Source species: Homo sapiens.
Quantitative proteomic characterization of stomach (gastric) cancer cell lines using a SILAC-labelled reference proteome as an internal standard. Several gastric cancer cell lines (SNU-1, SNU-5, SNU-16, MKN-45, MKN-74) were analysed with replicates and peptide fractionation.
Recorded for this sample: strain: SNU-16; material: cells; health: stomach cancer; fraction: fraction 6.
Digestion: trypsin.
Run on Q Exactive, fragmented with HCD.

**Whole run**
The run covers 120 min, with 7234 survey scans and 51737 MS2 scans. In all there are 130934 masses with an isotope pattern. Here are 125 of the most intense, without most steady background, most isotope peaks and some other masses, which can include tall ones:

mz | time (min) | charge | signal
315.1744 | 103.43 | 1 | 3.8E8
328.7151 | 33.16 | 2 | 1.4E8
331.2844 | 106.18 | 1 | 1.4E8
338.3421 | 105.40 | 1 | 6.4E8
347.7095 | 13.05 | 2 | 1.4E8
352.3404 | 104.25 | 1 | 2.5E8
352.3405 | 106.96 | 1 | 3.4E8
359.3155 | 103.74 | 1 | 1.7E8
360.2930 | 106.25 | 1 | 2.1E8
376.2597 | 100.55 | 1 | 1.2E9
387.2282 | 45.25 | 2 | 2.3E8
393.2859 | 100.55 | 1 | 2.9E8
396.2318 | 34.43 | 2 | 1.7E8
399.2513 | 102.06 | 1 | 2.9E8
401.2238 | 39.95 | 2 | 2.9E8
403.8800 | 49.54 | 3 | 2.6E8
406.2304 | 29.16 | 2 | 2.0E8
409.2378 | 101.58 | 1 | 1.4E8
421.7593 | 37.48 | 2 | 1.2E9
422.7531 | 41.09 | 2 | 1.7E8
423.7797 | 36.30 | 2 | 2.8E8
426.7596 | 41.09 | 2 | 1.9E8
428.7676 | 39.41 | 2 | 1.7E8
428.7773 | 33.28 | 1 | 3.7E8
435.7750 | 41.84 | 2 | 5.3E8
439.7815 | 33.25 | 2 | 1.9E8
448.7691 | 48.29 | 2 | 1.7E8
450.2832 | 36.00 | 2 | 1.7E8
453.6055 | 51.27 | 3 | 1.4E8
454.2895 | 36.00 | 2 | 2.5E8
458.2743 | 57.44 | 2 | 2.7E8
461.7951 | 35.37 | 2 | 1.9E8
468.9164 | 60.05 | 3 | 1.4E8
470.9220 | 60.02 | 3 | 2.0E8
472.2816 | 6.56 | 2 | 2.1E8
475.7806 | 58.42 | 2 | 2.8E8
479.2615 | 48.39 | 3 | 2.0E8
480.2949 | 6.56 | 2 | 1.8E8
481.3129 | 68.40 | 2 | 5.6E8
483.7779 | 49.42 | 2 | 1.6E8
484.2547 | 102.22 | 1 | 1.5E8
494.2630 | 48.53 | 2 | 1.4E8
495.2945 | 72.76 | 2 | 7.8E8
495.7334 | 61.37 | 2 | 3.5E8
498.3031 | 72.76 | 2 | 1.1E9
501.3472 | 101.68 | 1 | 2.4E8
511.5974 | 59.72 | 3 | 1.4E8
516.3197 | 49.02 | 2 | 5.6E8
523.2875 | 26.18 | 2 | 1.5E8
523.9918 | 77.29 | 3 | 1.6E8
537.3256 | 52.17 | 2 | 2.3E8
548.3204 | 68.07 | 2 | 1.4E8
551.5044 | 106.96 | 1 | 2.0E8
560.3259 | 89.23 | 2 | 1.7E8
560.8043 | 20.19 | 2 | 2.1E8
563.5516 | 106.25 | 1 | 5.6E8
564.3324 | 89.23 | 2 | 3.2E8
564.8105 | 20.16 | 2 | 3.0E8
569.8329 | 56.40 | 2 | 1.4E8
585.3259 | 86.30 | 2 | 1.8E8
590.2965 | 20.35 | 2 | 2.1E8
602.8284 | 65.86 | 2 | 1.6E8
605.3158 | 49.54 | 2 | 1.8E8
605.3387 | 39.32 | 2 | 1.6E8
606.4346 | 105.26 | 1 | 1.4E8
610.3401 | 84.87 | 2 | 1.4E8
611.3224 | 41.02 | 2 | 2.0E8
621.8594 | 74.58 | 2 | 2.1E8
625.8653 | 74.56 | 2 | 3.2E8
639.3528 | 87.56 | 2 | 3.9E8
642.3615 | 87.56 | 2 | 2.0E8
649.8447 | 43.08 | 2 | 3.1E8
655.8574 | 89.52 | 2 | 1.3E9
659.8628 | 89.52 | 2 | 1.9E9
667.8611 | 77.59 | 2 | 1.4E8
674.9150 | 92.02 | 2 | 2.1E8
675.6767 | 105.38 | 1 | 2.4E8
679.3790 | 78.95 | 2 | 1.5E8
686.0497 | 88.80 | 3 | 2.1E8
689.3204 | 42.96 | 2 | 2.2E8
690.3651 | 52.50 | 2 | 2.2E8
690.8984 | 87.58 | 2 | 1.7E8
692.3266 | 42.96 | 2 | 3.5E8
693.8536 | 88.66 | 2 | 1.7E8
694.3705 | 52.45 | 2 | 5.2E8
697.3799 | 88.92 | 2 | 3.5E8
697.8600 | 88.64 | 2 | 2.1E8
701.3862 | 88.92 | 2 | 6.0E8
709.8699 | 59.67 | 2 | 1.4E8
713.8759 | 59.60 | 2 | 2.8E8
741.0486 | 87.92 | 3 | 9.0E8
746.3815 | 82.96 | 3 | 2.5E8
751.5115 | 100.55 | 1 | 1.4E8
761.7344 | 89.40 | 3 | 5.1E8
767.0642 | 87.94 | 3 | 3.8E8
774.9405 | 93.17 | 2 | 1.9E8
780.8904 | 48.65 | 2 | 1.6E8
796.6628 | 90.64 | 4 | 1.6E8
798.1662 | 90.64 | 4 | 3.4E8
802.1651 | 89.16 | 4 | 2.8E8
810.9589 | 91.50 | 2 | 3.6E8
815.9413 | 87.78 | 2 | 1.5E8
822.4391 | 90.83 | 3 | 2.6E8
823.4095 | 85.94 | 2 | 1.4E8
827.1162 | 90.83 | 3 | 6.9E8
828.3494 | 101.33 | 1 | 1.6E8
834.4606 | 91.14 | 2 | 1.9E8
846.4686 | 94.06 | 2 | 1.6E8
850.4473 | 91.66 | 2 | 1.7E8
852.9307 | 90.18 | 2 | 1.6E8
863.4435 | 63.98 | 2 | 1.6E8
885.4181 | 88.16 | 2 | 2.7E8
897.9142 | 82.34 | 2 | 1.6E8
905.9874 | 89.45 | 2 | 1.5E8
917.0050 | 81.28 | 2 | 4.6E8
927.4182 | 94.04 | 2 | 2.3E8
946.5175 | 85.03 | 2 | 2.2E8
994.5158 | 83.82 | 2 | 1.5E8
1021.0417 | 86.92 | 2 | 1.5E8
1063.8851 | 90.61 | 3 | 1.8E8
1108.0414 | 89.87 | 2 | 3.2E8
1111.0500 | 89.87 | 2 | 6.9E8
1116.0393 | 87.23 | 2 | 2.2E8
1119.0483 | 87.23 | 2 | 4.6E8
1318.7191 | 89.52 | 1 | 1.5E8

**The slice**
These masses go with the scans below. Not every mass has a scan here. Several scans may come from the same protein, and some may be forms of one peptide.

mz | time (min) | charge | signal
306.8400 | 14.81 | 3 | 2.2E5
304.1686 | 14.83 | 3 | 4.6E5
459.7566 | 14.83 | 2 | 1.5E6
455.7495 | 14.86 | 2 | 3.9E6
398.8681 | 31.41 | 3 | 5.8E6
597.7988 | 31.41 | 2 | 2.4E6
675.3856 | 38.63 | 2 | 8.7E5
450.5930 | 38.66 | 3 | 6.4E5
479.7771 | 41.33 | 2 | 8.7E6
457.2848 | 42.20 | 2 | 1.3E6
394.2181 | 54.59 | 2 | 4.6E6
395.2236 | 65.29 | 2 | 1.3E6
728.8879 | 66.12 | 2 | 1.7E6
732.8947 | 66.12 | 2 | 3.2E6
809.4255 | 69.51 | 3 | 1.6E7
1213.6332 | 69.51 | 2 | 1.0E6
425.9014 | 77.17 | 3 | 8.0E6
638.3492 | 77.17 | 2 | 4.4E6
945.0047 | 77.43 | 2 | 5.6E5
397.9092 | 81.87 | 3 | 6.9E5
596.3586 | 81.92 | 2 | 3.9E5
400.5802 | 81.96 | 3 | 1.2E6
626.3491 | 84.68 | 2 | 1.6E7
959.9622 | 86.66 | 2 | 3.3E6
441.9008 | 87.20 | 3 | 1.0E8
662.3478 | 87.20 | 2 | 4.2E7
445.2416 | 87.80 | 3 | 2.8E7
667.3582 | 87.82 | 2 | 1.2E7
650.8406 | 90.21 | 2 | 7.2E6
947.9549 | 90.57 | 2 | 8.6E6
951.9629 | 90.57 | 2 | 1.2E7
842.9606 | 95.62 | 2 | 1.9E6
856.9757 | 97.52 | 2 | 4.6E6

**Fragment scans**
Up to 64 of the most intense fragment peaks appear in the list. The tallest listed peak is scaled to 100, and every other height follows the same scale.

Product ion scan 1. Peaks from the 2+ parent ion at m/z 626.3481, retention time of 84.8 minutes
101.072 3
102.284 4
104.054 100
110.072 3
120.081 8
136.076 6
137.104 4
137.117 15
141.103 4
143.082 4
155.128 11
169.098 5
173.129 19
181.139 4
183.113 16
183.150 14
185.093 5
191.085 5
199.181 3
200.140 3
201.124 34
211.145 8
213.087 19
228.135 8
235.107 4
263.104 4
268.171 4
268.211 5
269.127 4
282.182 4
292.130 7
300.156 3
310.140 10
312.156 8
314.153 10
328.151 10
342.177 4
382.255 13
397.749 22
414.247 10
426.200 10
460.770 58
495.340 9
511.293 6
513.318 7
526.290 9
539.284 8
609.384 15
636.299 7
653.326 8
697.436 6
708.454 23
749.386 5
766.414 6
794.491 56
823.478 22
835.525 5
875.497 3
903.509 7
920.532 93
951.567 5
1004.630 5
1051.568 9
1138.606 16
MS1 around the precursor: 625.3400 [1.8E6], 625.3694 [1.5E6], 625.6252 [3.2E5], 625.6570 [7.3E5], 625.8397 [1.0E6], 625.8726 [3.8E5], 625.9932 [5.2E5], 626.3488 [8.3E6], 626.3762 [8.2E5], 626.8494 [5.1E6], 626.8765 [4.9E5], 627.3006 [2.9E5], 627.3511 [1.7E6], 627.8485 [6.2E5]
Peptide: ISMPDVNLNLK[+8.0142]
Assignment confidence: 99%
Protein: Neuroblast differentiation-associated protein AHNAK (AHNAK, Q09666)
Identified fragments:
y1	155.128
y2	268.211
y3	382.255
y4	495.340
y5	609.384
y6	708.454
y7	823.478
y8	920.532
y8²⁺	460.770
y9	1051.568
y9²⁺	526.290
y10	1138.606
b2	201.124
y1-H2O	137.117
y8-NH3	903.509
b2-H2O	183.113
b3-H2O	314.153
a2	173.129
int(PD-CO)	185.093
int(NL-CO)	200.140
int(PD)	213.087
int(NL)	228.135
int(PDV)	312.156
int(NLN)	342.177
int(PDVN)	426.200
int(PDVNL)	539.284
int(PDVNLN)	653.326
M immonium	104.054

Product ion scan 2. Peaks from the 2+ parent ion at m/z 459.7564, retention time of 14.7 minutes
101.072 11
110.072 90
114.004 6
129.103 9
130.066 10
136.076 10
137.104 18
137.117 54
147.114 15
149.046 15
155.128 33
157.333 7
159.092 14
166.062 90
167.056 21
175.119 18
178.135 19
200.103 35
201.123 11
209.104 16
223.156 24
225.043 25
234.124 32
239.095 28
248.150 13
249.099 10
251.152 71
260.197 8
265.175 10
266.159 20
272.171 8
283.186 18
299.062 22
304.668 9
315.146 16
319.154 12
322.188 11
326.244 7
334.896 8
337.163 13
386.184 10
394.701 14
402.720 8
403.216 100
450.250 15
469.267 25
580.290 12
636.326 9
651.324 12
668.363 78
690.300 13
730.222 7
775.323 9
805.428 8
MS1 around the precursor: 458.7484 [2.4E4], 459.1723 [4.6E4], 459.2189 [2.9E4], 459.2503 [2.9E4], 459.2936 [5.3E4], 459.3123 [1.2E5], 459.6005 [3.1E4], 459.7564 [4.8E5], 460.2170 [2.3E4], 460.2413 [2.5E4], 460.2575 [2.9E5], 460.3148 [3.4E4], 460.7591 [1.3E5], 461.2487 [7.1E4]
Peptide: IHAQWQK[+8.0142]
Assignment confidence: 99%
Protein: Hydroxymethylglutaryl-CoA synthase, cytoplasmic (HMGCS1, Q01581)
Identified fragments:
y1	155.128
y2	283.186
y3	469.267
y5	668.363
y6	805.428
y6²⁺	403.216
b2	251.152
b3	322.188
b4	450.250
b5	636.326
y1-H2O	137.117
y2-H2O	265.175
y2-NH3	266.159
y6-NH3²⁺	394.701
a2	223.156
int(AQ)	200.103
int(HA)	209.104
int(QW)	315.146
int(HAQ)	337.163
int(AQW)	386.184
Q immonium	101.072
H immonium	110.072
W immonium	159.092

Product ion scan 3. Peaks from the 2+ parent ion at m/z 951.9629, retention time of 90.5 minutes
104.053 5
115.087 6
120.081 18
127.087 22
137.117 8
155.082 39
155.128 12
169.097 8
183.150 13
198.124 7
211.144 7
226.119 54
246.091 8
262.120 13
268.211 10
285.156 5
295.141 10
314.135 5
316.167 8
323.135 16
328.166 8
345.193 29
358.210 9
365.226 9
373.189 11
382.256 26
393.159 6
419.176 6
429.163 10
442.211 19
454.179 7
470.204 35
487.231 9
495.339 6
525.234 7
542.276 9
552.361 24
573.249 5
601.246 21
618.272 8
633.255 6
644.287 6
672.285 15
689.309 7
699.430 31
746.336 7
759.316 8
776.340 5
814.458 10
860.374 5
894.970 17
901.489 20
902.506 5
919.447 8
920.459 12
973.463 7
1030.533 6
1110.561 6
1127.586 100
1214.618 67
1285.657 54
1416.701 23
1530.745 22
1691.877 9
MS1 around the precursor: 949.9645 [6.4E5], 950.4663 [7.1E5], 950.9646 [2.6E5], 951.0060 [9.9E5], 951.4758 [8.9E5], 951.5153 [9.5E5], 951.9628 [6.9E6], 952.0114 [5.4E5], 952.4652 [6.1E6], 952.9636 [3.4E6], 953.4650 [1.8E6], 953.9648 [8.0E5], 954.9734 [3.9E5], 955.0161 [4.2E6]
Peptide: GPAFNMASPESDFGINLK[+8.0142]
Assignment confidence: 99%
Protein: Neuroblast differentiation-associated protein AHNAK (AHNAK, Q09666)
Identified fragments:
y1	155.128
y2	268.211
y3	382.256
y4	495.339
y5	552.361
y6	699.430
y7	814.458
y8	901.489
y9	1030.533
y10	1127.586
y11	1214.618
y12	1285.657
y13	1416.701
y14	1530.745
b2	155.082
b3	226.119
b4	373.189
b5	487.231
b6	618.272
b7	689.309
b8	776.340
y1-H2O	137.117
y3-NH3	365.226
y10-NH3	1110.561
b5-NH3	470.204
b6-NH3	601.246
b7-NH3	672.285
b8-NH3	759.316
a2	127.087
a3	198.124
a4	345.193
int(PA)	169.097
int(NM)	246.091
int(FN)	262.120
int(GIN)	285.156
int(SPE)	314.135
int(PAF)	316.167
int(FNM)	393.159
int(PESD)	429.163
int(PESDFG)	633.255
M immonium	104.053
F immonium	120.081

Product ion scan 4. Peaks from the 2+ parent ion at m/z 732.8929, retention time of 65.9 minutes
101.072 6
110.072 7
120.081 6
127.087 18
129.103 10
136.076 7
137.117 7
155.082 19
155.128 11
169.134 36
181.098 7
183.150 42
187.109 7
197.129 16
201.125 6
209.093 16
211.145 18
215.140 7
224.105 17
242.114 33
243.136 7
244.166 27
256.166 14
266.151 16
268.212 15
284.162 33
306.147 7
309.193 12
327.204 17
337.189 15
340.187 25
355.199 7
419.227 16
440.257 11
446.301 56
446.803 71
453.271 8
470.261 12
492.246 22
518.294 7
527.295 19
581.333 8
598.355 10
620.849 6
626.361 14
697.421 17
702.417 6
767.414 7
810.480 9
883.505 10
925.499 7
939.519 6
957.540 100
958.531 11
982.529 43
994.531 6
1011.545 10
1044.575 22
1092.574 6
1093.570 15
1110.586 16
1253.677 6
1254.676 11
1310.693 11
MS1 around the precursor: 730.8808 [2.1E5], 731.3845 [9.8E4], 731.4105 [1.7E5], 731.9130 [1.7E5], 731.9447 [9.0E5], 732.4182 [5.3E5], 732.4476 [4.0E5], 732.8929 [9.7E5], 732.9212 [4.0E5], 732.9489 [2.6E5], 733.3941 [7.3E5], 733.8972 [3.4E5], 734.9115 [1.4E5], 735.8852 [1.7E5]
Peptide: GPSLQGDLAVSGDIK[+8.0142]
Assignment confidence: 99%
Protein: Neuroblast differentiation-associated protein AHNAK (AHNAK, Q09666)
Identified fragments:
y1	155.128
y2	268.212
y4	440.257
y5	527.295
y6	626.361
y8	810.480
y9	925.499
y10	982.529
y11	1110.586
y13	1310.693
b2	155.082
b3	242.114
b4	355.199
y1-H2O	137.117
y11-H2O	1092.574
y11-NH3	1093.570
b3-H2O	224.105
b4-H2O	337.189
a2	127.087
a4	327.204
Q immonium	101.072

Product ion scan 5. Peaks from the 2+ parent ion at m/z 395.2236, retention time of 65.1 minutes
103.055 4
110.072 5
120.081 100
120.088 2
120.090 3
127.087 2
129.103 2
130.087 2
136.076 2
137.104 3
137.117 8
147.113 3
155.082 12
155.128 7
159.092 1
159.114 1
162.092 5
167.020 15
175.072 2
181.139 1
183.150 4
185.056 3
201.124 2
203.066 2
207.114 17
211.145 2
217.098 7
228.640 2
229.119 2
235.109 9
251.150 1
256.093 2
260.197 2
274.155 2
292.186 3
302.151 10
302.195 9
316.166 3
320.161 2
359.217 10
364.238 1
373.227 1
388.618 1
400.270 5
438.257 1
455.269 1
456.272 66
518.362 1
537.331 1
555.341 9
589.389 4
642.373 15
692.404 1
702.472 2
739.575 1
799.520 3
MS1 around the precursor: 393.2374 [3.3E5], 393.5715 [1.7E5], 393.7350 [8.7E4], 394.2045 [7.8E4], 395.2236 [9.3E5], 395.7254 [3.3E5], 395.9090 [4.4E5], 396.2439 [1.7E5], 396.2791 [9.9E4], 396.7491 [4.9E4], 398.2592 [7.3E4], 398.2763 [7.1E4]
Peptide: FSVPGFK[+8.0142]
Assignment confidence: 99%
Protein: Neuroblast differentiation-associated protein AHNAK (AHNAK, Q09666)
Identified fragments:
y1	155.128
y2	302.195
y3	359.217
y4	456.272
y4²⁺	228.640
y5	555.341
y6	642.373
b2	235.109
y1-H2O	137.117
b2-H2O	217.098
b3-H2O	316.166
a2	207.114
int(PG-CO)	127.087
int(PG)	155.082
int(PGF)	302.151
F immonium	120.081

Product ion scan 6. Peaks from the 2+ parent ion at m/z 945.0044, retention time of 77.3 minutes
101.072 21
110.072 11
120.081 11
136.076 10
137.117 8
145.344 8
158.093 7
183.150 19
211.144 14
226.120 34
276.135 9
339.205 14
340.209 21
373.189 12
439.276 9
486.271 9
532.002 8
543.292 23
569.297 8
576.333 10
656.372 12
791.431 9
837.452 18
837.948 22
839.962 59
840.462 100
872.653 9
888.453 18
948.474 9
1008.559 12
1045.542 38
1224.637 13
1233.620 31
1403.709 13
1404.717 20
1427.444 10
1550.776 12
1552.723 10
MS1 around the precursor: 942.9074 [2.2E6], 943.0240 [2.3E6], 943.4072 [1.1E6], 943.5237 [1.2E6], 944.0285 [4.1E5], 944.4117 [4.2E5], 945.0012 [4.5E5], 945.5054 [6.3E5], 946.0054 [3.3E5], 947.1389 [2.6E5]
Peptide: LPQFGISTPGSDLHVNAK[+8.0142]
Assignment confidence: 99%
Protein: Neuroblast differentiation-associated protein AHNAK (AHNAK, Q09666)
Identified fragments:
y3	340.209
y4	439.276
y5	576.333
y10	1045.542
y12	1233.620
y14	1403.709
y15	1550.776
y17²⁺	888.453
b2	211.144
b3	339.205
b4	486.271
b5	543.292
b6	656.372
y1-H2O	137.117
a2	183.150
int(PQF)	373.189
Q immonium	101.072
H immonium	110.072
F immonium	120.081
y14 isotope	1404.717

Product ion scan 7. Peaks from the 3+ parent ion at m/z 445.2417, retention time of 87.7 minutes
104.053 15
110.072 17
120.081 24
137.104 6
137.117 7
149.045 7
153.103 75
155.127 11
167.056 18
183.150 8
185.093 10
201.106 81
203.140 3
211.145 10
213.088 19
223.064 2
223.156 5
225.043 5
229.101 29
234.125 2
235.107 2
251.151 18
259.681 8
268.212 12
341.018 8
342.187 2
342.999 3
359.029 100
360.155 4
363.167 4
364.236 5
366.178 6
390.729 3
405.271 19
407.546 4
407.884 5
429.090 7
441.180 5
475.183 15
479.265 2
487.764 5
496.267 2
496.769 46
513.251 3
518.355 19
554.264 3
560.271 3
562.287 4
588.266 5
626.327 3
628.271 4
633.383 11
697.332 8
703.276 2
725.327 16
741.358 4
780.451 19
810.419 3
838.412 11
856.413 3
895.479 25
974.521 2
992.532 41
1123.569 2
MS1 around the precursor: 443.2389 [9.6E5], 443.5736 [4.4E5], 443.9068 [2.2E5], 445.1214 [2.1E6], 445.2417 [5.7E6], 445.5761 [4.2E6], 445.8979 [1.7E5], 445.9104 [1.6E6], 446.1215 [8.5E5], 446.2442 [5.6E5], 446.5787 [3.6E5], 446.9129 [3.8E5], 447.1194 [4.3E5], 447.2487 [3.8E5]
Peptide: IPMPDFDLHLK[+8.0142]
Assignment confidence: 99%
Protein: Neuroblast differentiation-associated protein AHNAK (AHNAK, Q09666)
Identified fragments:
y1	155.127
y2	268.212
y3	405.271
y3²⁺	203.140
y4	518.355
y4²⁺	259.681
y5	633.383
y6	780.451
y6²⁺	390.729
y7	895.479
y8	992.532
y8²⁺	496.769
y9	1123.569
y9²⁺	562.287
y10³⁺	407.546
b2	211.145
b3	342.187
b5	554.264
y1-H2O	137.117
y8-H2O	974.521
y8-H2O²⁺	487.764
a2	183.150
int(PDF)	360.155
int(LHL)	364.236
int(DLH)	366.178
int(PMPD)	441.180
int(PDFD)	475.183
int(DLHL)	479.265
int(FDLH)	513.251
int(PDFDL)	588.266
int(PMPDFD)	703.276
int(PDFDLH)	725.327
M immonium	104.053
H immonium	110.072
F immonium	120.081
y10³⁺ isotope	407.884

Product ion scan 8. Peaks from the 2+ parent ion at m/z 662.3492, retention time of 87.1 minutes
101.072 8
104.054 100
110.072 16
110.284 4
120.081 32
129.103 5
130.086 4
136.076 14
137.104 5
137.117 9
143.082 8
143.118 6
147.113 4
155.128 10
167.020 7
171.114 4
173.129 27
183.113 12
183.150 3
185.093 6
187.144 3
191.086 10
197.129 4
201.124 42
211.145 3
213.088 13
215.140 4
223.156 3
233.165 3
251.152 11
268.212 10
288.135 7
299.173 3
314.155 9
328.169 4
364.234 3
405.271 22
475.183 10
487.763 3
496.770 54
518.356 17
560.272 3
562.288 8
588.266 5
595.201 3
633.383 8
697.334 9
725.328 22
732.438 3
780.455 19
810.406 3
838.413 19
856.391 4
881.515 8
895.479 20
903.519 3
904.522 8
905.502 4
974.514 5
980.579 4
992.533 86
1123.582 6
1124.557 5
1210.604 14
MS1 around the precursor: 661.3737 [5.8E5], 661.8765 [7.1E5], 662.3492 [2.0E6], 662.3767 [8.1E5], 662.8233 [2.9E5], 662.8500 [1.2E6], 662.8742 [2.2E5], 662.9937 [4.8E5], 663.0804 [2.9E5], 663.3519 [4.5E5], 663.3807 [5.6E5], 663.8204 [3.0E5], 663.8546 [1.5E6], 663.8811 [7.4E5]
Peptide: ISMPDFDLHLK[+8.0142]
Assignment confidence: 99%
Protein: Neuroblast differentiation-associated protein AHNAK (AHNAK, Q09666)
Identified fragments:
y1	155.128
y2	268.212
y3	405.271
y4	518.356
y5	633.383
y6	780.455
y7	895.479
y8	992.533
y8²⁺	496.770
y9	1123.582
y9²⁺	562.288
y10	1210.604
b2	201.124
y1-H2O	137.117
y8-H2O	974.514
y8-H2O²⁺	487.763
b2-H2O	183.113
b3-H2O	314.155
a2	173.129
int(PD-CO)	185.093
int(PD)	213.088
int(LH-CO)	223.156
int(LH)	251.152
int(LHL)	364.234
int(PDFD)	475.183
int(PDFDL)	588.266
int(PDFDLH)	725.328
M immonium	104.054
H immonium	110.072
F immonium	120.081

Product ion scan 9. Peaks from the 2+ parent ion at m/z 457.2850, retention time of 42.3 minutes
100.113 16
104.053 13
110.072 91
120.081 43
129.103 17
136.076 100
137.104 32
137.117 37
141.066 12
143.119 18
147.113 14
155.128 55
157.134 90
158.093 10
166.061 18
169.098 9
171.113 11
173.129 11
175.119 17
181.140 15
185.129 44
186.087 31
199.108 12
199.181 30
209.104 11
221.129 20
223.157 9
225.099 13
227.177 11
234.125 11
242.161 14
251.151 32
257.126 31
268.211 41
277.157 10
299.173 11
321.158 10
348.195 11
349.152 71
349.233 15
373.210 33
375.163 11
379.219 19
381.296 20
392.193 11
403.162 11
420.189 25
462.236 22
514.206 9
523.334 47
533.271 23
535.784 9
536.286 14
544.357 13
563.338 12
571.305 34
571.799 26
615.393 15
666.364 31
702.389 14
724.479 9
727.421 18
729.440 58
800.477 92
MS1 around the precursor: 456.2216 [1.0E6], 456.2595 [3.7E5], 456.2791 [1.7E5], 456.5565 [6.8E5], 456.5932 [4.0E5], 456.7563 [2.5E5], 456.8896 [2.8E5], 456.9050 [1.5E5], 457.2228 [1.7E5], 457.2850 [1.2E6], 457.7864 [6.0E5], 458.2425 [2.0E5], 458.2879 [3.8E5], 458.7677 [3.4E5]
Peptide: IANAYIIK[+8.0142]
Assignment confidence: 99%
Protein: Regulator of microtubule dynamics protein 1 (RMDN1, Q96DB5)
Identified fragments:
y1	155.128
y2	268.211
y3	381.296
y4	544.357
y5	615.393
y6	729.440
y7	800.477
b2	185.129
b3	299.173
b5	533.271
y1-H2O	137.117
a2	157.134
int(ANA)	257.126
int(AYI)	348.195
int(NAY)	349.152
int(ANAY)	420.189
int(NAYI)	462.236
Y immonium	136.076

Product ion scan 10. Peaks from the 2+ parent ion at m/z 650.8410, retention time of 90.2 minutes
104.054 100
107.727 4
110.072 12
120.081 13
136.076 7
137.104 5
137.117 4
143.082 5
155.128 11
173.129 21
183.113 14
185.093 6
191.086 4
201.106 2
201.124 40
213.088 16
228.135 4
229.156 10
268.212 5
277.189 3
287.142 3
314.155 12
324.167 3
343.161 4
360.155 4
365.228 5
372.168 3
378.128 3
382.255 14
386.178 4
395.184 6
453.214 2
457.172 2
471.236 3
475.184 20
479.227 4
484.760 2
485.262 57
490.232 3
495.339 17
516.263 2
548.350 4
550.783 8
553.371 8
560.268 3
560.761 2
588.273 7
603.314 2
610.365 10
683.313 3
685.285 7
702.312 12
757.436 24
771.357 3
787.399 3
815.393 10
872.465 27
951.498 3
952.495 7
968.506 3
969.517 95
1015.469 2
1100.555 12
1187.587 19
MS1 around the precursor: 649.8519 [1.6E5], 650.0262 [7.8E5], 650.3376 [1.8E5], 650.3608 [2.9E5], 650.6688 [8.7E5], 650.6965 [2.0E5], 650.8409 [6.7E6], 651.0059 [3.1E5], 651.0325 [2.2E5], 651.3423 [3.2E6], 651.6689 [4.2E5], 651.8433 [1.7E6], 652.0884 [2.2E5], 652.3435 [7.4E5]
Peptide: ISMPDFDLNLK[+8.0142]
Assignment confidence: 99%
Protein: Neuroblast differentiation-associated protein AHNAK (AHNAK, Q09666)
Identified fragments:
y1	155.128
y2	268.212
y3	382.255
y4	495.339
y5	610.365
y6	757.436
y7	872.465
y8	969.517
y8²⁺	485.262
y9	1100.555
y9²⁺	550.783
y10	1187.587
b2	201.124
y1-H2O	137.117
y3-NH3	365.228
y8-H2O	951.498
y8-NH3	952.495
b2-H2O	183.113
b3-H2O	314.155
b9-H2O	1015.469
a2	173.129
int(PD-CO)	185.093
int(PD)	213.088
int(LN)	228.135
int(DLN)	343.161
int(PDF)	360.155
int(DFD)	378.128
int(PDFD)	475.184
int(FDLN)	490.232
int(PDFDL)	588.273
int(PDFDLN)	702.312
M immonium	104.054
F immonium	120.081

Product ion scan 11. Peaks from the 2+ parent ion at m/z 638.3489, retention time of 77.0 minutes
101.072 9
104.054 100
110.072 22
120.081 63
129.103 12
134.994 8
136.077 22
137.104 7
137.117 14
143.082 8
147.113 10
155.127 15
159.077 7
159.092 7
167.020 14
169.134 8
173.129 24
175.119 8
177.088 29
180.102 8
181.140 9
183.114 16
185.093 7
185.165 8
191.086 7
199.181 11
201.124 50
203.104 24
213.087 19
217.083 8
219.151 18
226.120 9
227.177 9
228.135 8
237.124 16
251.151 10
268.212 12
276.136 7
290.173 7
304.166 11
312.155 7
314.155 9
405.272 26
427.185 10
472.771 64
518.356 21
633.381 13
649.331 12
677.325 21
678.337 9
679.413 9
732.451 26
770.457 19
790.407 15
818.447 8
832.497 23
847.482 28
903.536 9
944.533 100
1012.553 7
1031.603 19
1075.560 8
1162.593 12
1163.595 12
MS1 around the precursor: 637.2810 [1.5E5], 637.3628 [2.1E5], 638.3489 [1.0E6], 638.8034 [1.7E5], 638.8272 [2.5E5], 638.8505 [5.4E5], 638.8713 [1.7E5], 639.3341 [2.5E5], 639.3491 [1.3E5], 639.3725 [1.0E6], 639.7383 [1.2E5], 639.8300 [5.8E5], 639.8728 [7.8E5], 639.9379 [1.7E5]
Peptide: ISMPDVDLHLK[+8.0142]
Assignment confidence: 99%
Protein: Neuroblast differentiation-associated protein AHNAK (AHNAK, Q09666)
Identified fragments:
y1	155.127
y2	268.212
y3	405.272
y4	518.356
y5	633.381
y6	732.451
y7	847.482
y8	944.533
y8²⁺	472.771
b2	201.124
y1-H2O	137.117
b2-H2O	183.114
b3-H2O	314.155
a2	173.129
int(PD-CO)	185.093
int(PD)	213.087
int(LH)	251.151
int(PDV)	312.155
int(PDVD)	427.185
int(PDVDLH)	677.325
M immonium	104.054
H immonium	110.072

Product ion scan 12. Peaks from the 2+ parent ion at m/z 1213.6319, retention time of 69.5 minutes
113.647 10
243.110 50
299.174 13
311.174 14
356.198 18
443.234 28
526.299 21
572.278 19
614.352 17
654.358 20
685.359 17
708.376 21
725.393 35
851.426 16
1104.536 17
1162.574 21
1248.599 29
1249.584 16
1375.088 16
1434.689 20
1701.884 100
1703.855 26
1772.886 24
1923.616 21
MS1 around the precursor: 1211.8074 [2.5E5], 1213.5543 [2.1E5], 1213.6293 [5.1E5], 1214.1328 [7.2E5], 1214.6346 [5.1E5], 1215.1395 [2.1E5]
Peptide: GGQIGLQAPGLSVSGPQGHLESGSGK[+8.0142]
Assignment confidence: 90%
Protein: Neuroblast differentiation-associated protein AHNAK (AHNAK, Q09666)
Identified fragments:
y5	443.234
y6	572.278
y7	685.359
y11	1104.536
y13	1248.599
y15	1434.689
y18	1701.884
y18²⁺	851.426
y19	1772.886
b3	243.110
b4	356.198
b6	526.299
b7	654.358
b8	725.393
b8-NH3	708.376
int(GQI)	299.174

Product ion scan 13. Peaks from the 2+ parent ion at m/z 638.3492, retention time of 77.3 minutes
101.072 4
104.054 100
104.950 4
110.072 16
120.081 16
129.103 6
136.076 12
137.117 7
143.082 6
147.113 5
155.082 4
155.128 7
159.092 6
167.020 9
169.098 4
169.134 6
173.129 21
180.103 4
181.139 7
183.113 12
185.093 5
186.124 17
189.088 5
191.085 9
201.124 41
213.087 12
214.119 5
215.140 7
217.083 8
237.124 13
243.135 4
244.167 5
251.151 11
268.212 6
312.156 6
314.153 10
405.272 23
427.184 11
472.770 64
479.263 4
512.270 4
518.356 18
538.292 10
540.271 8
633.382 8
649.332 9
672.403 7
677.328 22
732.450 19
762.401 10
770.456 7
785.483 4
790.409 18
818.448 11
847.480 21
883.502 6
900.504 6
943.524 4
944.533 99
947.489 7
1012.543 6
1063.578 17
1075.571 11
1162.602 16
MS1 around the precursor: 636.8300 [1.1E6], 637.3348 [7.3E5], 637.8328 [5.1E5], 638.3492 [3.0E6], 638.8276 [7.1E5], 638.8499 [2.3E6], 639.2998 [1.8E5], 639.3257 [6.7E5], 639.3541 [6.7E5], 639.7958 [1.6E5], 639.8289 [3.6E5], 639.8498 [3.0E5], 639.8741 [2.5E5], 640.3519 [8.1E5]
Same precursor as scan 11 and at about the same time. Shared peaks include scan 11's y2, y3, y4, y5, y6, y7, y8 and y8²⁺.
Peptide: ISMPDVDLHLK[+8.0142]
Assignment confidence: 99%
Protein: Neuroblast differentiation-associated protein AHNAK (AHNAK, Q09666)
Identified fragments:
y1	155.128
y2	268.212
y3	405.272
y4	518.356
y5	633.382
y6	732.450
y7	847.480
y8	944.533
y8²⁺	472.770
y9	1075.571
y9²⁺	538.292
y10	1162.602
b2	201.124
y1-H2O	137.117
b2-H2O	183.113
b3-H2O	314.153
a2	173.129
int(PD-CO)	185.093
int(PD)	213.087
int(LH)	251.151
int(PDV)	312.156
int(PDVD)	427.184
int(DLHL)	479.263
int(PDVDL)	540.271
int(PDVDLH)	677.328
M immonium	104.054
H immonium	110.072

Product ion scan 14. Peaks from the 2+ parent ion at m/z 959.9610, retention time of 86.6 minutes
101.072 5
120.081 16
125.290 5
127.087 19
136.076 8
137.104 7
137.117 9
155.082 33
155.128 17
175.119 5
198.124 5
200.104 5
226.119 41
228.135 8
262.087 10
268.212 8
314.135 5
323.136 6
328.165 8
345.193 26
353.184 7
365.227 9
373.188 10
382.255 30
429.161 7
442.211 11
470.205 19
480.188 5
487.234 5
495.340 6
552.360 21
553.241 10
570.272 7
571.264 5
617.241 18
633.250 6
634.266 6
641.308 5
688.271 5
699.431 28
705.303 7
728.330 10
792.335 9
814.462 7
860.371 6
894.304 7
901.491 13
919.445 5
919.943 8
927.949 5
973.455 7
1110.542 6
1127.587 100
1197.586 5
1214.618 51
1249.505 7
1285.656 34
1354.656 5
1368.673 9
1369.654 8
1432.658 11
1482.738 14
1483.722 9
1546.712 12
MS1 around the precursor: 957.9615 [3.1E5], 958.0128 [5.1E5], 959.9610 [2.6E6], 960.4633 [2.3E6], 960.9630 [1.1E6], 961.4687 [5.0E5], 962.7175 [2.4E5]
Compared with scan 3, the neutral mass is about 16.00 Da heavier. The peaks in common include that scan's y4, y5, y6, y7, y8, y10, y11 and y12. Shifted by that mass: scan 3's b6 to 634.266, b7 to 705.303, b8 to 792.335.
Peptide: GPAFNM[+15.9949]ASPESDFGINLK[+8.0142]
Assignment confidence: 99%
Protein: Neuroblast differentiation-associated protein AHNAK (AHNAK, Q09666)
Identified fragments:
y1	155.128
y2	268.212
y3	382.255
y4	495.340
y5	552.360
y6	699.431
y7	814.462
y8	901.491
y10	1127.587
y11	1214.618
y12	1285.656
b2	155.082
b3	226.119
b4	373.188
b5	487.234
b6	634.266
b7	705.303
b8	792.335
y1-H2O	137.117
y3-NH3	365.227
y11-NH3	1197.586
y14-CH4SO	1482.738
b5-NH3	470.205
b6-CH4SO	570.272
b6-NH3	617.241
b7-CH4SO	641.308
a2	127.087
a3	198.124
a4	345.193
int(IN)	228.135
int(NM[+15.9949])	262.087
int(SPE)	314.135
int(PESD)	429.161
int(PESDFG)	633.250
F immonium	120.081

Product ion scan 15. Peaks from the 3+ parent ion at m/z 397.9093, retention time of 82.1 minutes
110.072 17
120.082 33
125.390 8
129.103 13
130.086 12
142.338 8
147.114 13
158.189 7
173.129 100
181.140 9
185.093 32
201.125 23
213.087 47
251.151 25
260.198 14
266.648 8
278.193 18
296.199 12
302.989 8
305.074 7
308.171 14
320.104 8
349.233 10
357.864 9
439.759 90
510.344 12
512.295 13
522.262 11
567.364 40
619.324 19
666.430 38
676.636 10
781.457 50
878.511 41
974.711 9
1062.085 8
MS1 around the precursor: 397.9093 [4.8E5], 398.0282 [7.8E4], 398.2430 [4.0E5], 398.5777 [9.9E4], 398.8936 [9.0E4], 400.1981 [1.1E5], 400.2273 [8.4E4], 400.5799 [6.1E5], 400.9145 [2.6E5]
Peptide: ISIPDVGLHLK
Assignment confidence: 99%
Protein: Neuroblast differentiation-associated protein AHNAK (AHNAK, Q09666)
Identified fragments:
y1	147.114
y2	260.198
y4	510.344
y5	567.364
y6	666.430
y7	781.457
y8	878.511
y8²⁺	439.759
b2	201.125
y1-H2O	129.103
y1-NH3	130.086
b3-H2O	296.199
a2	173.129
int(PD-CO)	185.093
int(PD)	213.087
int(LH)	251.151
int(GLH)	308.171
int(PDVGLH)	619.324
H immonium	110.072

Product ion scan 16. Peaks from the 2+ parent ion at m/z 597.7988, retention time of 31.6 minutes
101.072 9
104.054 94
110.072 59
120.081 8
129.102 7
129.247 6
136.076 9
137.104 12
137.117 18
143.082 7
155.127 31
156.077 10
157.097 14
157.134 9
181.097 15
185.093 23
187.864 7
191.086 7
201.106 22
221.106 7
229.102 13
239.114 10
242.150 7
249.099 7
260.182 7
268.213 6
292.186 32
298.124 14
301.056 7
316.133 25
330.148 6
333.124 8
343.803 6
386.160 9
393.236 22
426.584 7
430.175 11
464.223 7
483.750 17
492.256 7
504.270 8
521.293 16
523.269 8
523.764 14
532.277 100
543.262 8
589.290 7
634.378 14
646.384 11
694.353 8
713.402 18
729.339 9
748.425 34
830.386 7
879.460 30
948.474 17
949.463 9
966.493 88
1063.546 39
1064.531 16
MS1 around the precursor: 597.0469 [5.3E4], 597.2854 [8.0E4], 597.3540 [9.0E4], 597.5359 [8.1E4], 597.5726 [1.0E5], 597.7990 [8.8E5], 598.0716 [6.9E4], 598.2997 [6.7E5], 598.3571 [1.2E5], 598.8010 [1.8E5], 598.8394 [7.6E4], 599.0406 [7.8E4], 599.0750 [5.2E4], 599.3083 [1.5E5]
Peptide: MPSMNIQTHK[+8.0142]
Assignment confidence: 99%
Protein: Neuroblast differentiation-associated protein AHNAK (AHNAK, Q09666)
Identified fragments:
y1	155.127
y2	292.186
y3	393.236
y4	521.293
y5	634.378
y6	748.425
y7	879.460
y8	966.493
y8²⁺	483.750
y9	1063.546
y9²⁺	532.277
b2	229.102
b3	316.133
y1-H2O	137.117
y4-NH3	504.270
y8-H2O	948.474
y8-NH3	949.463
y9-H2O²⁺	523.269
y9-NH3²⁺	523.764
b3-H2O	298.124
a2	201.106
prec-NH3²⁺	589.290
int(PS-CO)	157.097
int(PS)	185.093
int(TH-H2O)	221.106
int(TH)	239.114
int(IQ)	242.150
int(SMN)	333.124
int(PSMN)	430.175
int(PSMNI)	543.262
Q immonium	101.072
M immonium	104.054
H immonium	110.072

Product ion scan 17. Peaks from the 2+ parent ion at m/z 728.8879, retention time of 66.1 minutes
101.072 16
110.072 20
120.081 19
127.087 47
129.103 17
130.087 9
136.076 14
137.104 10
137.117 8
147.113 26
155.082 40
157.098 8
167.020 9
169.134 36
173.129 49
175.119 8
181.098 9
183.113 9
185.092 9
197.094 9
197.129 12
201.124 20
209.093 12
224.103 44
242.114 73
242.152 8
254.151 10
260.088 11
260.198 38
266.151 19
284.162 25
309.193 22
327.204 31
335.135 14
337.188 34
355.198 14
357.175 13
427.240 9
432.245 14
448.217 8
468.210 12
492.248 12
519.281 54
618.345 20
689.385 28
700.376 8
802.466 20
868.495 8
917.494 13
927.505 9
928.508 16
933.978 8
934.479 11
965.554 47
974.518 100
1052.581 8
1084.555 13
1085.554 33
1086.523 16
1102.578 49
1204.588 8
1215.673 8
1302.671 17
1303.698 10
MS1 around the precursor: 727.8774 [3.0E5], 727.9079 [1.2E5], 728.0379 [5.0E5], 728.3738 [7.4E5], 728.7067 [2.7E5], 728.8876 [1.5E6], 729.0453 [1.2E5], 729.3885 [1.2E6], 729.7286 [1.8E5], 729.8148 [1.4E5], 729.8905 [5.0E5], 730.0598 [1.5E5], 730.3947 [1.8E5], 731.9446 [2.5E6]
Against scan 4, this peptide measures about 8.01 Da lighter. The peaks in common include scan 4's b2, b3 and b4. Shifted by that mass: that scan's y1 to 147.113, y2 to 260.198, y4 to 432.245, y5 to 519.281, y6 to 618.345.
Peptide: GPSLQGDLAVSGDIK
Assignment confidence: 99%
Protein: Neuroblast differentiation-associated protein AHNAK (AHNAK, Q09666)
Identified fragments:
y1	147.113
y2	260.198
y4	432.245
y5	519.281
y6	618.345
y7	689.385
y8	802.466
y9	917.494
y10	974.518
y11	1102.578
y12	1215.673
y14²⁺	700.376
b2	155.082
b3	242.114
b4	355.198
y1-H2O	129.103
y1-NH3	130.087
y11-H2O	1084.555
y11-NH3	1085.554
b3-H2O	224.103
b4-H2O	337.188
a2	127.087
a4	327.204
int(PS-CO)	157.098
int(SL-CO)	173.129
int(SL-H2O)	183.113
int(PS)	185.092
int(SL)	201.124
int(LQ)	242.152
int(SGD)	260.088
int(GDLA)	357.175
Q immonium	101.072

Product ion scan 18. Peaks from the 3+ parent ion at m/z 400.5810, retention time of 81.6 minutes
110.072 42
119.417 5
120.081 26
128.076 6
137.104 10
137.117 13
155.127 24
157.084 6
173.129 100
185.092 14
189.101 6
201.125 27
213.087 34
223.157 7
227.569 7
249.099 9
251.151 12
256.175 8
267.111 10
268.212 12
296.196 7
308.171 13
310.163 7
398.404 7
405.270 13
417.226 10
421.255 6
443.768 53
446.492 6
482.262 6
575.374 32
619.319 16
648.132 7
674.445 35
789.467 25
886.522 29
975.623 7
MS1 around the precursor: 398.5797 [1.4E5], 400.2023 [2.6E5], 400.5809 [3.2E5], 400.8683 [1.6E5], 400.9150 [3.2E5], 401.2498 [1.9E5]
Compared with scan 15, the neutral mass is about 8.02 Da heavier. Shared peaks include scan 15's b2. Shifted by that mass: scan 15's y1 to 155.127, y2 to 268.212, y5 to 575.374, y6 to 674.445, y7 to 789.467.
Peptide: ISIPDVGLHLK[+8.0142]
Assignment confidence: 99%
Protein: Neuroblast differentiation-associated protein AHNAK (AHNAK, Q09666)
Identified fragments:
y1	155.127
y2	268.212
y3	405.270
y5	575.374
y6	674.445
y7	789.467
y8	886.522
y8²⁺	443.768
b2	201.125
y1-H2O	137.117
b3-H2O	296.196
a2	173.129
int(PD-CO)	185.092
int(PD)	213.087
int(LH-CO)	223.157
int(LH)	251.151
int(GLH)	308.171
int(GLHL)	421.255
int(PDVGL)	482.262
int(PDVGLH)	619.319
H immonium	110.072

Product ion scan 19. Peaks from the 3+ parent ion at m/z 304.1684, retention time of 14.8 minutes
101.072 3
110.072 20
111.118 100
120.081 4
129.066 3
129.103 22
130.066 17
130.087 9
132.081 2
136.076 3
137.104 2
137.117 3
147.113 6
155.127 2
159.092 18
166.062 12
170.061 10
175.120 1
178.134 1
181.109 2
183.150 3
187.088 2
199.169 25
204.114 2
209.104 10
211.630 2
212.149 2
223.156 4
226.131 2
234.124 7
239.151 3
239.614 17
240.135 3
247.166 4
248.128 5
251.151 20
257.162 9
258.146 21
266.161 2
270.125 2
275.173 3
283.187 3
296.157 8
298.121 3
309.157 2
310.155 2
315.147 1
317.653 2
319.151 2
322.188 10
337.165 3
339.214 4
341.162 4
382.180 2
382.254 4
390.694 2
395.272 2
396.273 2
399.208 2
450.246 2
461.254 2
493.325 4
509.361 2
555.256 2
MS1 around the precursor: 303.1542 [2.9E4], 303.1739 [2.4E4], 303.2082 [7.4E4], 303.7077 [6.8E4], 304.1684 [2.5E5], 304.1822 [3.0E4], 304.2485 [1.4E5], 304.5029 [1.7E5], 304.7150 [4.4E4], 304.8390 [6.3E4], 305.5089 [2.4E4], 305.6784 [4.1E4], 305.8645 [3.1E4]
Relative to scan 2, the neutral mass is about 8.01 Da lighter. Shared peaks include scan 2's b2, b3 and b4. Moved by the same mass, divided by the ion's charge: scan 2's y1 to 147.113, y2 to 275.173, y3 to 461.254, y6²⁺ to 399.208.
Peptide: IHAQWQK
Assignment confidence: 99%
Protein: Hydroxymethylglutaryl-CoA synthase, cytoplasmic (HMGCS1, Q01581)
Identified fragments:
y1	147.113
y2	275.173
y3	461.254
y6²⁺	399.208
b2	251.151
b3	322.188
b4	450.246
y1-H2O	129.103
y1-NH3	130.087
y2-H2O	257.162
y2-NH3	258.146
y6-NH3²⁺	390.694
b5-NH3²⁺	310.155
a2	223.156
int(HAQ)	337.165
Q immonium	101.072
H immonium	110.072
W immonium	159.092

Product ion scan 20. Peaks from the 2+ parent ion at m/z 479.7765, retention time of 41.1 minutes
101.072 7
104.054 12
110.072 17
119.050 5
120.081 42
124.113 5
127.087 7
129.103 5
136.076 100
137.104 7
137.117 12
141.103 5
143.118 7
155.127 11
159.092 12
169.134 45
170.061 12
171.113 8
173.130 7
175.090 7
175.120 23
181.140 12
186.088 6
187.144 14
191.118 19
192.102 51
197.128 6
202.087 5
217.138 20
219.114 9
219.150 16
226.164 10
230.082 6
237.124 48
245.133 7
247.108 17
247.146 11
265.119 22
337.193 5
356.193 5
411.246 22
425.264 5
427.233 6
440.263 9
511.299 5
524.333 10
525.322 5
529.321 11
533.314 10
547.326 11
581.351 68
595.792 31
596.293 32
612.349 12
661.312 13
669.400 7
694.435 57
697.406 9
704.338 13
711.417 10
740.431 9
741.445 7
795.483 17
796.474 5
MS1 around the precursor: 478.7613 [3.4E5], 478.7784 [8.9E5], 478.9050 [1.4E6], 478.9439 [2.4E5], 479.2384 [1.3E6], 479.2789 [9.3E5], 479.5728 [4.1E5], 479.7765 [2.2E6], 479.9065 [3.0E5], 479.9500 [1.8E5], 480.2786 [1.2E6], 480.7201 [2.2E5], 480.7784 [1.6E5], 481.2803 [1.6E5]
Peptide: YTIGLGQAK[+8.0142]
Assignment confidence: 99%
Protein: Hydroxymethylglutaryl-CoA synthase, cytoplasmic (HMGCS1, Q01581)
Identified fragments:
y1	155.127
y2	226.164
y4	411.246
y5	524.333
y6	581.351
y7	694.435
y8	795.483
b2	265.119
y1-H2O	137.117
y3-NH3	337.193
b2-H2O	247.108
a2	237.124
int(GLGQ)	356.193
Q immonium	101.072
Y immonium	136.076

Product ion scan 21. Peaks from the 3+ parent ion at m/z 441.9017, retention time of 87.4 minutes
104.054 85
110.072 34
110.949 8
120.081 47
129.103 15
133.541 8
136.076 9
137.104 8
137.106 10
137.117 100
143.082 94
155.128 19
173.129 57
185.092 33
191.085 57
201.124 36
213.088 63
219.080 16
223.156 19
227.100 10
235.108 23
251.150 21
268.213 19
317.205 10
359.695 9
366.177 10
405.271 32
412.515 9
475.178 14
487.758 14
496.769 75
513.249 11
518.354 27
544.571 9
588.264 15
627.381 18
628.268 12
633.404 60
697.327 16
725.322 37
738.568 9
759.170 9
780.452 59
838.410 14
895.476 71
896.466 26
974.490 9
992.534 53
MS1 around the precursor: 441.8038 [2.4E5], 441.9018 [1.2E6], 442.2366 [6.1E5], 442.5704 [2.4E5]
Same neutral mass as scan 8, at another charge and at about the same time. Recurring here: scan 8's y1, y2, y3, y4, y6, y7, y8 and y8²⁺.
Peptide: ISMPDFDLHLK[+8.0142]
Assignment confidence: 99%
Protein: Neuroblast differentiation-associated protein AHNAK (AHNAK, Q09666)
Identified fragments:
y1	155.128
y2	268.213
y3	405.271
y4	518.354
y6	780.452
y7	895.476
y8	992.534
y8²⁺	496.769
b2	201.124
y1-H2O	137.117
y8-H2O²⁺	487.758
a2	173.129
int(PD-CO)	185.092
int(SM-CO)	191.085
int(PD)	213.088
int(SM)	219.080
int(LH-CO)	223.156
int(LH)	251.150
int(DLH)	366.177
int(FDLH)	513.249
int(PDFDL)	588.264
int(PDFDLH)	725.322
M immonium	104.054
H immonium	110.072
F immonium	120.081

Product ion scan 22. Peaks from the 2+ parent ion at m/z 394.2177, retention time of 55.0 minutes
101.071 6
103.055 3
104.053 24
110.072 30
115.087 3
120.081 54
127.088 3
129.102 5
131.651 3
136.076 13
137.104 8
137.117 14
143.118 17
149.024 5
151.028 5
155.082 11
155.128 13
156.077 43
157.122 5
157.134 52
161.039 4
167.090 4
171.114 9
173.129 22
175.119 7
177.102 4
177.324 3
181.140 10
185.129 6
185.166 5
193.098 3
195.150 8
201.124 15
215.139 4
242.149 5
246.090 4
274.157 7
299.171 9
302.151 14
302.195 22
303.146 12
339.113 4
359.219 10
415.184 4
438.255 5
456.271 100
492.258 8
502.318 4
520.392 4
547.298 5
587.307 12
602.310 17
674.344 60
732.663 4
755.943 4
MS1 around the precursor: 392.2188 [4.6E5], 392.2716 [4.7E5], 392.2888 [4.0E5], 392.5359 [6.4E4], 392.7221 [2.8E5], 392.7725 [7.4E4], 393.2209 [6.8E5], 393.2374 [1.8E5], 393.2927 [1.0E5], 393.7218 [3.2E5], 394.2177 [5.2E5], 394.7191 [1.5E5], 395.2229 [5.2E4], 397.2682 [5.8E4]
Peptide: ISMPGFK[+8.0142]
Assignment confidence: 99%
Protein: Neuroblast differentiation-associated protein AHNAK (AHNAK, Q09666)
Identified fragments:
y1	155.128
y2	302.195
y3	359.219
y4	456.271
y5	587.307
y6	674.344
b2	201.124
y1-H2O	137.117
a2	173.129
int(PG-CO)	127.088
int(PG)	155.082
int(PGF)	302.151
M immonium	104.053
F immonium	120.081

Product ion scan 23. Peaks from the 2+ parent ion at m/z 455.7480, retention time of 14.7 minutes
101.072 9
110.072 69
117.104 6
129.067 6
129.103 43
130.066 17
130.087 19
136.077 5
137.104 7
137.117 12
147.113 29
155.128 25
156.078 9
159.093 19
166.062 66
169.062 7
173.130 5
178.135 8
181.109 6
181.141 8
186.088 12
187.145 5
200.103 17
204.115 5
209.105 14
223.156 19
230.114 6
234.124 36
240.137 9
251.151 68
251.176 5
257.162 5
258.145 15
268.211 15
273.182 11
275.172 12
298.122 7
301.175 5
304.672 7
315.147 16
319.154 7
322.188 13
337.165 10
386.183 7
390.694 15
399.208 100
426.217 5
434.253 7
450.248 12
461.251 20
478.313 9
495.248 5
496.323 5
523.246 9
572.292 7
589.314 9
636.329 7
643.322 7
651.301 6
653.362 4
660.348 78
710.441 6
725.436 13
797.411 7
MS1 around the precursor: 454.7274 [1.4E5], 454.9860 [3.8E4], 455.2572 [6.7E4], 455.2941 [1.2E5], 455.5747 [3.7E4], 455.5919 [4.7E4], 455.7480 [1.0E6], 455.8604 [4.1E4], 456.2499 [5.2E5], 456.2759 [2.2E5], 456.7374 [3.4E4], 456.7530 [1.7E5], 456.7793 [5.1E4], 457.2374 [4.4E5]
Same neutral mass as scan 19, at another charge and at about the same time. The peaks in common include that scan's b2, b3, b4, y1, y2, y3 and y6²⁺.
Peptide: IHAQWQK
Assignment confidence: 99%
Protein: Hydroxymethylglutaryl-CoA synthase, cytoplasmic (HMGCS1, Q01581)
Identified fragments:
y1	147.113
y2	275.172
y3	461.251
y4	589.314
y5	660.348
y6	797.411
y6²⁺	399.208
b2	251.151
b3	322.188
b4	450.248
b5	636.329
y1-H2O	129.103
y1-NH3	130.087
y2-H2O	257.162
y2-NH3	258.145
y5-NH3	643.322
y6-NH3²⁺	390.694
a2	223.156
int(HA-CO)	181.109
int(AQ)	200.103
int(HA)	209.105
int(QW)	315.147
int(HAQ)	337.165
int(AQW)	386.183
int(HAQW)	523.246
Q immonium	101.072
H immonium	110.072
W immonium	159.093

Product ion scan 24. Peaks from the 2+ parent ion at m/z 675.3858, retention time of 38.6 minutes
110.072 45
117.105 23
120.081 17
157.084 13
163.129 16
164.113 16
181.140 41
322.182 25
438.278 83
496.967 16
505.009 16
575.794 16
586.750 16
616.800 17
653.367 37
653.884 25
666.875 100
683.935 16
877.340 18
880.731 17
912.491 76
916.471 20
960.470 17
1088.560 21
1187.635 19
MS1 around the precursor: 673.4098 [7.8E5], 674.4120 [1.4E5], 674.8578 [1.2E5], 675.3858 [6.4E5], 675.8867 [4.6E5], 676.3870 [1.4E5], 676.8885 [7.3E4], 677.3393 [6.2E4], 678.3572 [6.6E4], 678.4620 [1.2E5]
Peptide: R[+6.0201]VTAYTVDVTGR[+6.0201]
Assignment confidence: 85%
Protein: Neuroblast differentiation-associated protein AHNAK (AHNAK, Q09666)
Identified fragments:
y1	181.140
y4	438.278
y8	916.471
y10	1088.560
y11	1187.635
b8	912.491
y1-H2O	163.129
y1-NH3	164.113
y3-NH3	322.182
prec-NH3²⁺	666.875

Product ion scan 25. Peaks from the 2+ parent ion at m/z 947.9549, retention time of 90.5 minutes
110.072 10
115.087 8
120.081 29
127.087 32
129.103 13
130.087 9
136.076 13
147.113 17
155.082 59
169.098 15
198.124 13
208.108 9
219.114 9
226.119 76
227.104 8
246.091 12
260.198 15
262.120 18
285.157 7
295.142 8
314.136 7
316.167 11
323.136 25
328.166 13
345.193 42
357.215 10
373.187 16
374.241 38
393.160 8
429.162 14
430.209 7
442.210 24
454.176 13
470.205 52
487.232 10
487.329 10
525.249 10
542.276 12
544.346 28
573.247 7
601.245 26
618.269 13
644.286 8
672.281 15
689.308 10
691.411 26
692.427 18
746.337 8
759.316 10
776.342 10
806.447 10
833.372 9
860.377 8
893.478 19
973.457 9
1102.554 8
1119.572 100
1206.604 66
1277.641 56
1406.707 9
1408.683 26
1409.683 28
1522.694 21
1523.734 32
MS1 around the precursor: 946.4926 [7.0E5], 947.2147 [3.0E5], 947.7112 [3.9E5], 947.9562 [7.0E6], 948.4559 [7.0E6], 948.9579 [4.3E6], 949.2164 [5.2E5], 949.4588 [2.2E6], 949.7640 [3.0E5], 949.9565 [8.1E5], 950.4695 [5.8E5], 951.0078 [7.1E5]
Against scan 3, this peptide measures about 8.02 Da lighter. Recurring here: scan 3's b2, b3, b4, b5, b6, b7 and b8. Moved by the same mass: scan 3's y1 to 147.113, y2 to 260.198, y3 to 374.241, y4 to 487.329, y5 to 544.346.
Peptide: GPAFNMASPESDFGINLK
Assignment confidence: 99%
Protein: Neuroblast differentiation-associated protein AHNAK (AHNAK, Q09666)
Identified fragments:
y1	147.113
y2	260.198
y3	374.241
y4	487.329
y5	544.346
y6	691.411
y7	806.447
y8	893.478
y10	1119.572
y11	1206.604
y12	1277.641
y13	1408.683
b2	155.082
b3	226.119
b4	373.187
b5	487.232
b6	618.269
b7	689.308
b8	776.342
y1-H2O	129.103
y1-NH3	130.087
y3-NH3	357.215
y10-NH3	1102.554
b3-H2O	208.108
b5-NH3	470.205
b6-NH3	601.245
b7-NH3	672.281
b8-NH3	759.316
a2	127.087
a3	198.124
a4	345.193
int(PA)	169.098
int(AF)	219.114
int(PE)	227.104
int(NM)	246.091
int(FN)	262.120
int(GIN)	285.157
int(SPE)	314.136
int(PAF)	316.167
int(FNM)	393.160
int(PESD)	429.162
int(PAFN)	430.209
F immonium	120.081
y13 isotope	1409.683

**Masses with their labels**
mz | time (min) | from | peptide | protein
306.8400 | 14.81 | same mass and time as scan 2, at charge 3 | IHAQWQK[+8.0142] | HMGCS1
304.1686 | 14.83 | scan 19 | IHAQWQK | HMGCS1
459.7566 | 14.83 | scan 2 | IHAQWQK[+8.0142] | HMGCS1
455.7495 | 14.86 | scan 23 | IHAQWQK | HMGCS1
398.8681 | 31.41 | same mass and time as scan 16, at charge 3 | MPSMNIQTHK[+8.0142] | AHNAK
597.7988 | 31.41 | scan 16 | MPSMNIQTHK[+8.0142] | AHNAK
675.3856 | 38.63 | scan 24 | R[+6.0201]VTAYTVDVTGR[+6.0201] | AHNAK
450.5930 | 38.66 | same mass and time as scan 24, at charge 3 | R[+6.0201]VTAYTVDVTGR[+6.0201] | AHNAK
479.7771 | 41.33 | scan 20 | YTIGLGQAK[+8.0142] | HMGCS1
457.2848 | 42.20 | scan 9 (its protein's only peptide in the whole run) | IANAYIIK[+8.0142] | RMDN1 (rests on one peptide)
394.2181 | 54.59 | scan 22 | ISMPGFK[+8.0142] | AHNAK
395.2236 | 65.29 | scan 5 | FSVPGFK[+8.0142] | AHNAK
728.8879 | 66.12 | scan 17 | GPSLQGDLAVSGDIK | AHNAK
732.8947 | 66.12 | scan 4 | GPSLQGDLAVSGDIK[+8.0142] | AHNAK
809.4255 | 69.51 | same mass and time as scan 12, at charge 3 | GGQIGLQAPGLSVSGPQGHLESGSGK[+8.0142] | AHNAK
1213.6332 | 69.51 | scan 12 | GGQIGLQAPGLSVSGPQGHLESGSGK[+8.0142] | AHNAK
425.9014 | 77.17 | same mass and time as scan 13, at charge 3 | ISMPDVDLHLK[+8.0142] | AHNAK
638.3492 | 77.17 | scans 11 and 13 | ISMPDVDLHLK[+8.0142] | AHNAK
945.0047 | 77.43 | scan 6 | LPQFGISTPGSDLHVNAK[+8.0142] | AHNAK
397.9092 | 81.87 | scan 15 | ISIPDVGLHLK | AHNAK
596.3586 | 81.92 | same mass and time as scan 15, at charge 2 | ISIPDVGLHLK | AHNAK
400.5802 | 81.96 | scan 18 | ISIPDVGLHLK[+8.0142] | AHNAK
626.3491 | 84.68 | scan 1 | ISMPDVNLNLK[+8.0142] | AHNAK
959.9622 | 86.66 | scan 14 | GPAFNM[+15.9949]ASPESDFGINLK[+8.0142] | AHNAK
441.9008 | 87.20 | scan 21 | ISMPDFDLHLK[+8.0142] | AHNAK
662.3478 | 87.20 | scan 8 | ISMPDFDLHLK[+8.0142] | AHNAK
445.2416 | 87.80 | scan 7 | IPMPDFDLHLK[+8.0142] | AHNAK
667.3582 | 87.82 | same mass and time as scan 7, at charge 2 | IPMPDFDLHLK[+8.0142] | AHNAK
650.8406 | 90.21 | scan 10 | ISMPDFDLNLK[+8.0142] | AHNAK
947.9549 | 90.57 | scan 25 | GPAFNMASPESDFGINLK | AHNAK
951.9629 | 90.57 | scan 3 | GPAFNMASPESDFGINLK[+8.0142] | AHNAK
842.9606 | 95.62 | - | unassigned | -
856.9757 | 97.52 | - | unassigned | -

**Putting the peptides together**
- Scans 1, 3, 4, 5, 6, 7, 8, 10, 11, 12, 13, 14, 15, 16, 17, 18, 21, 22, 24 and 25: 14 peptides of Neuroblast differentiation-associated protein AHNAK (AHNAK, Q09666). These scans cover residues 156-167, 757-763, 818-828, 1451-1461, 1569-1578, 2184-2194, 2579-2589, 2774-2780, 2963-2973, 3671-3681, 5367-5381, 5408-5425, 5545-5562 and 5630-5655 of its 5890 residues.
- Scans 2, 19, 20 and 23: 2 peptides of Hydroxymethylglutaryl-CoA synthase, cytoplasmic (HMGCS1, Q01581). These scans cover residues 47-55 and 240-246 of its 520 residues.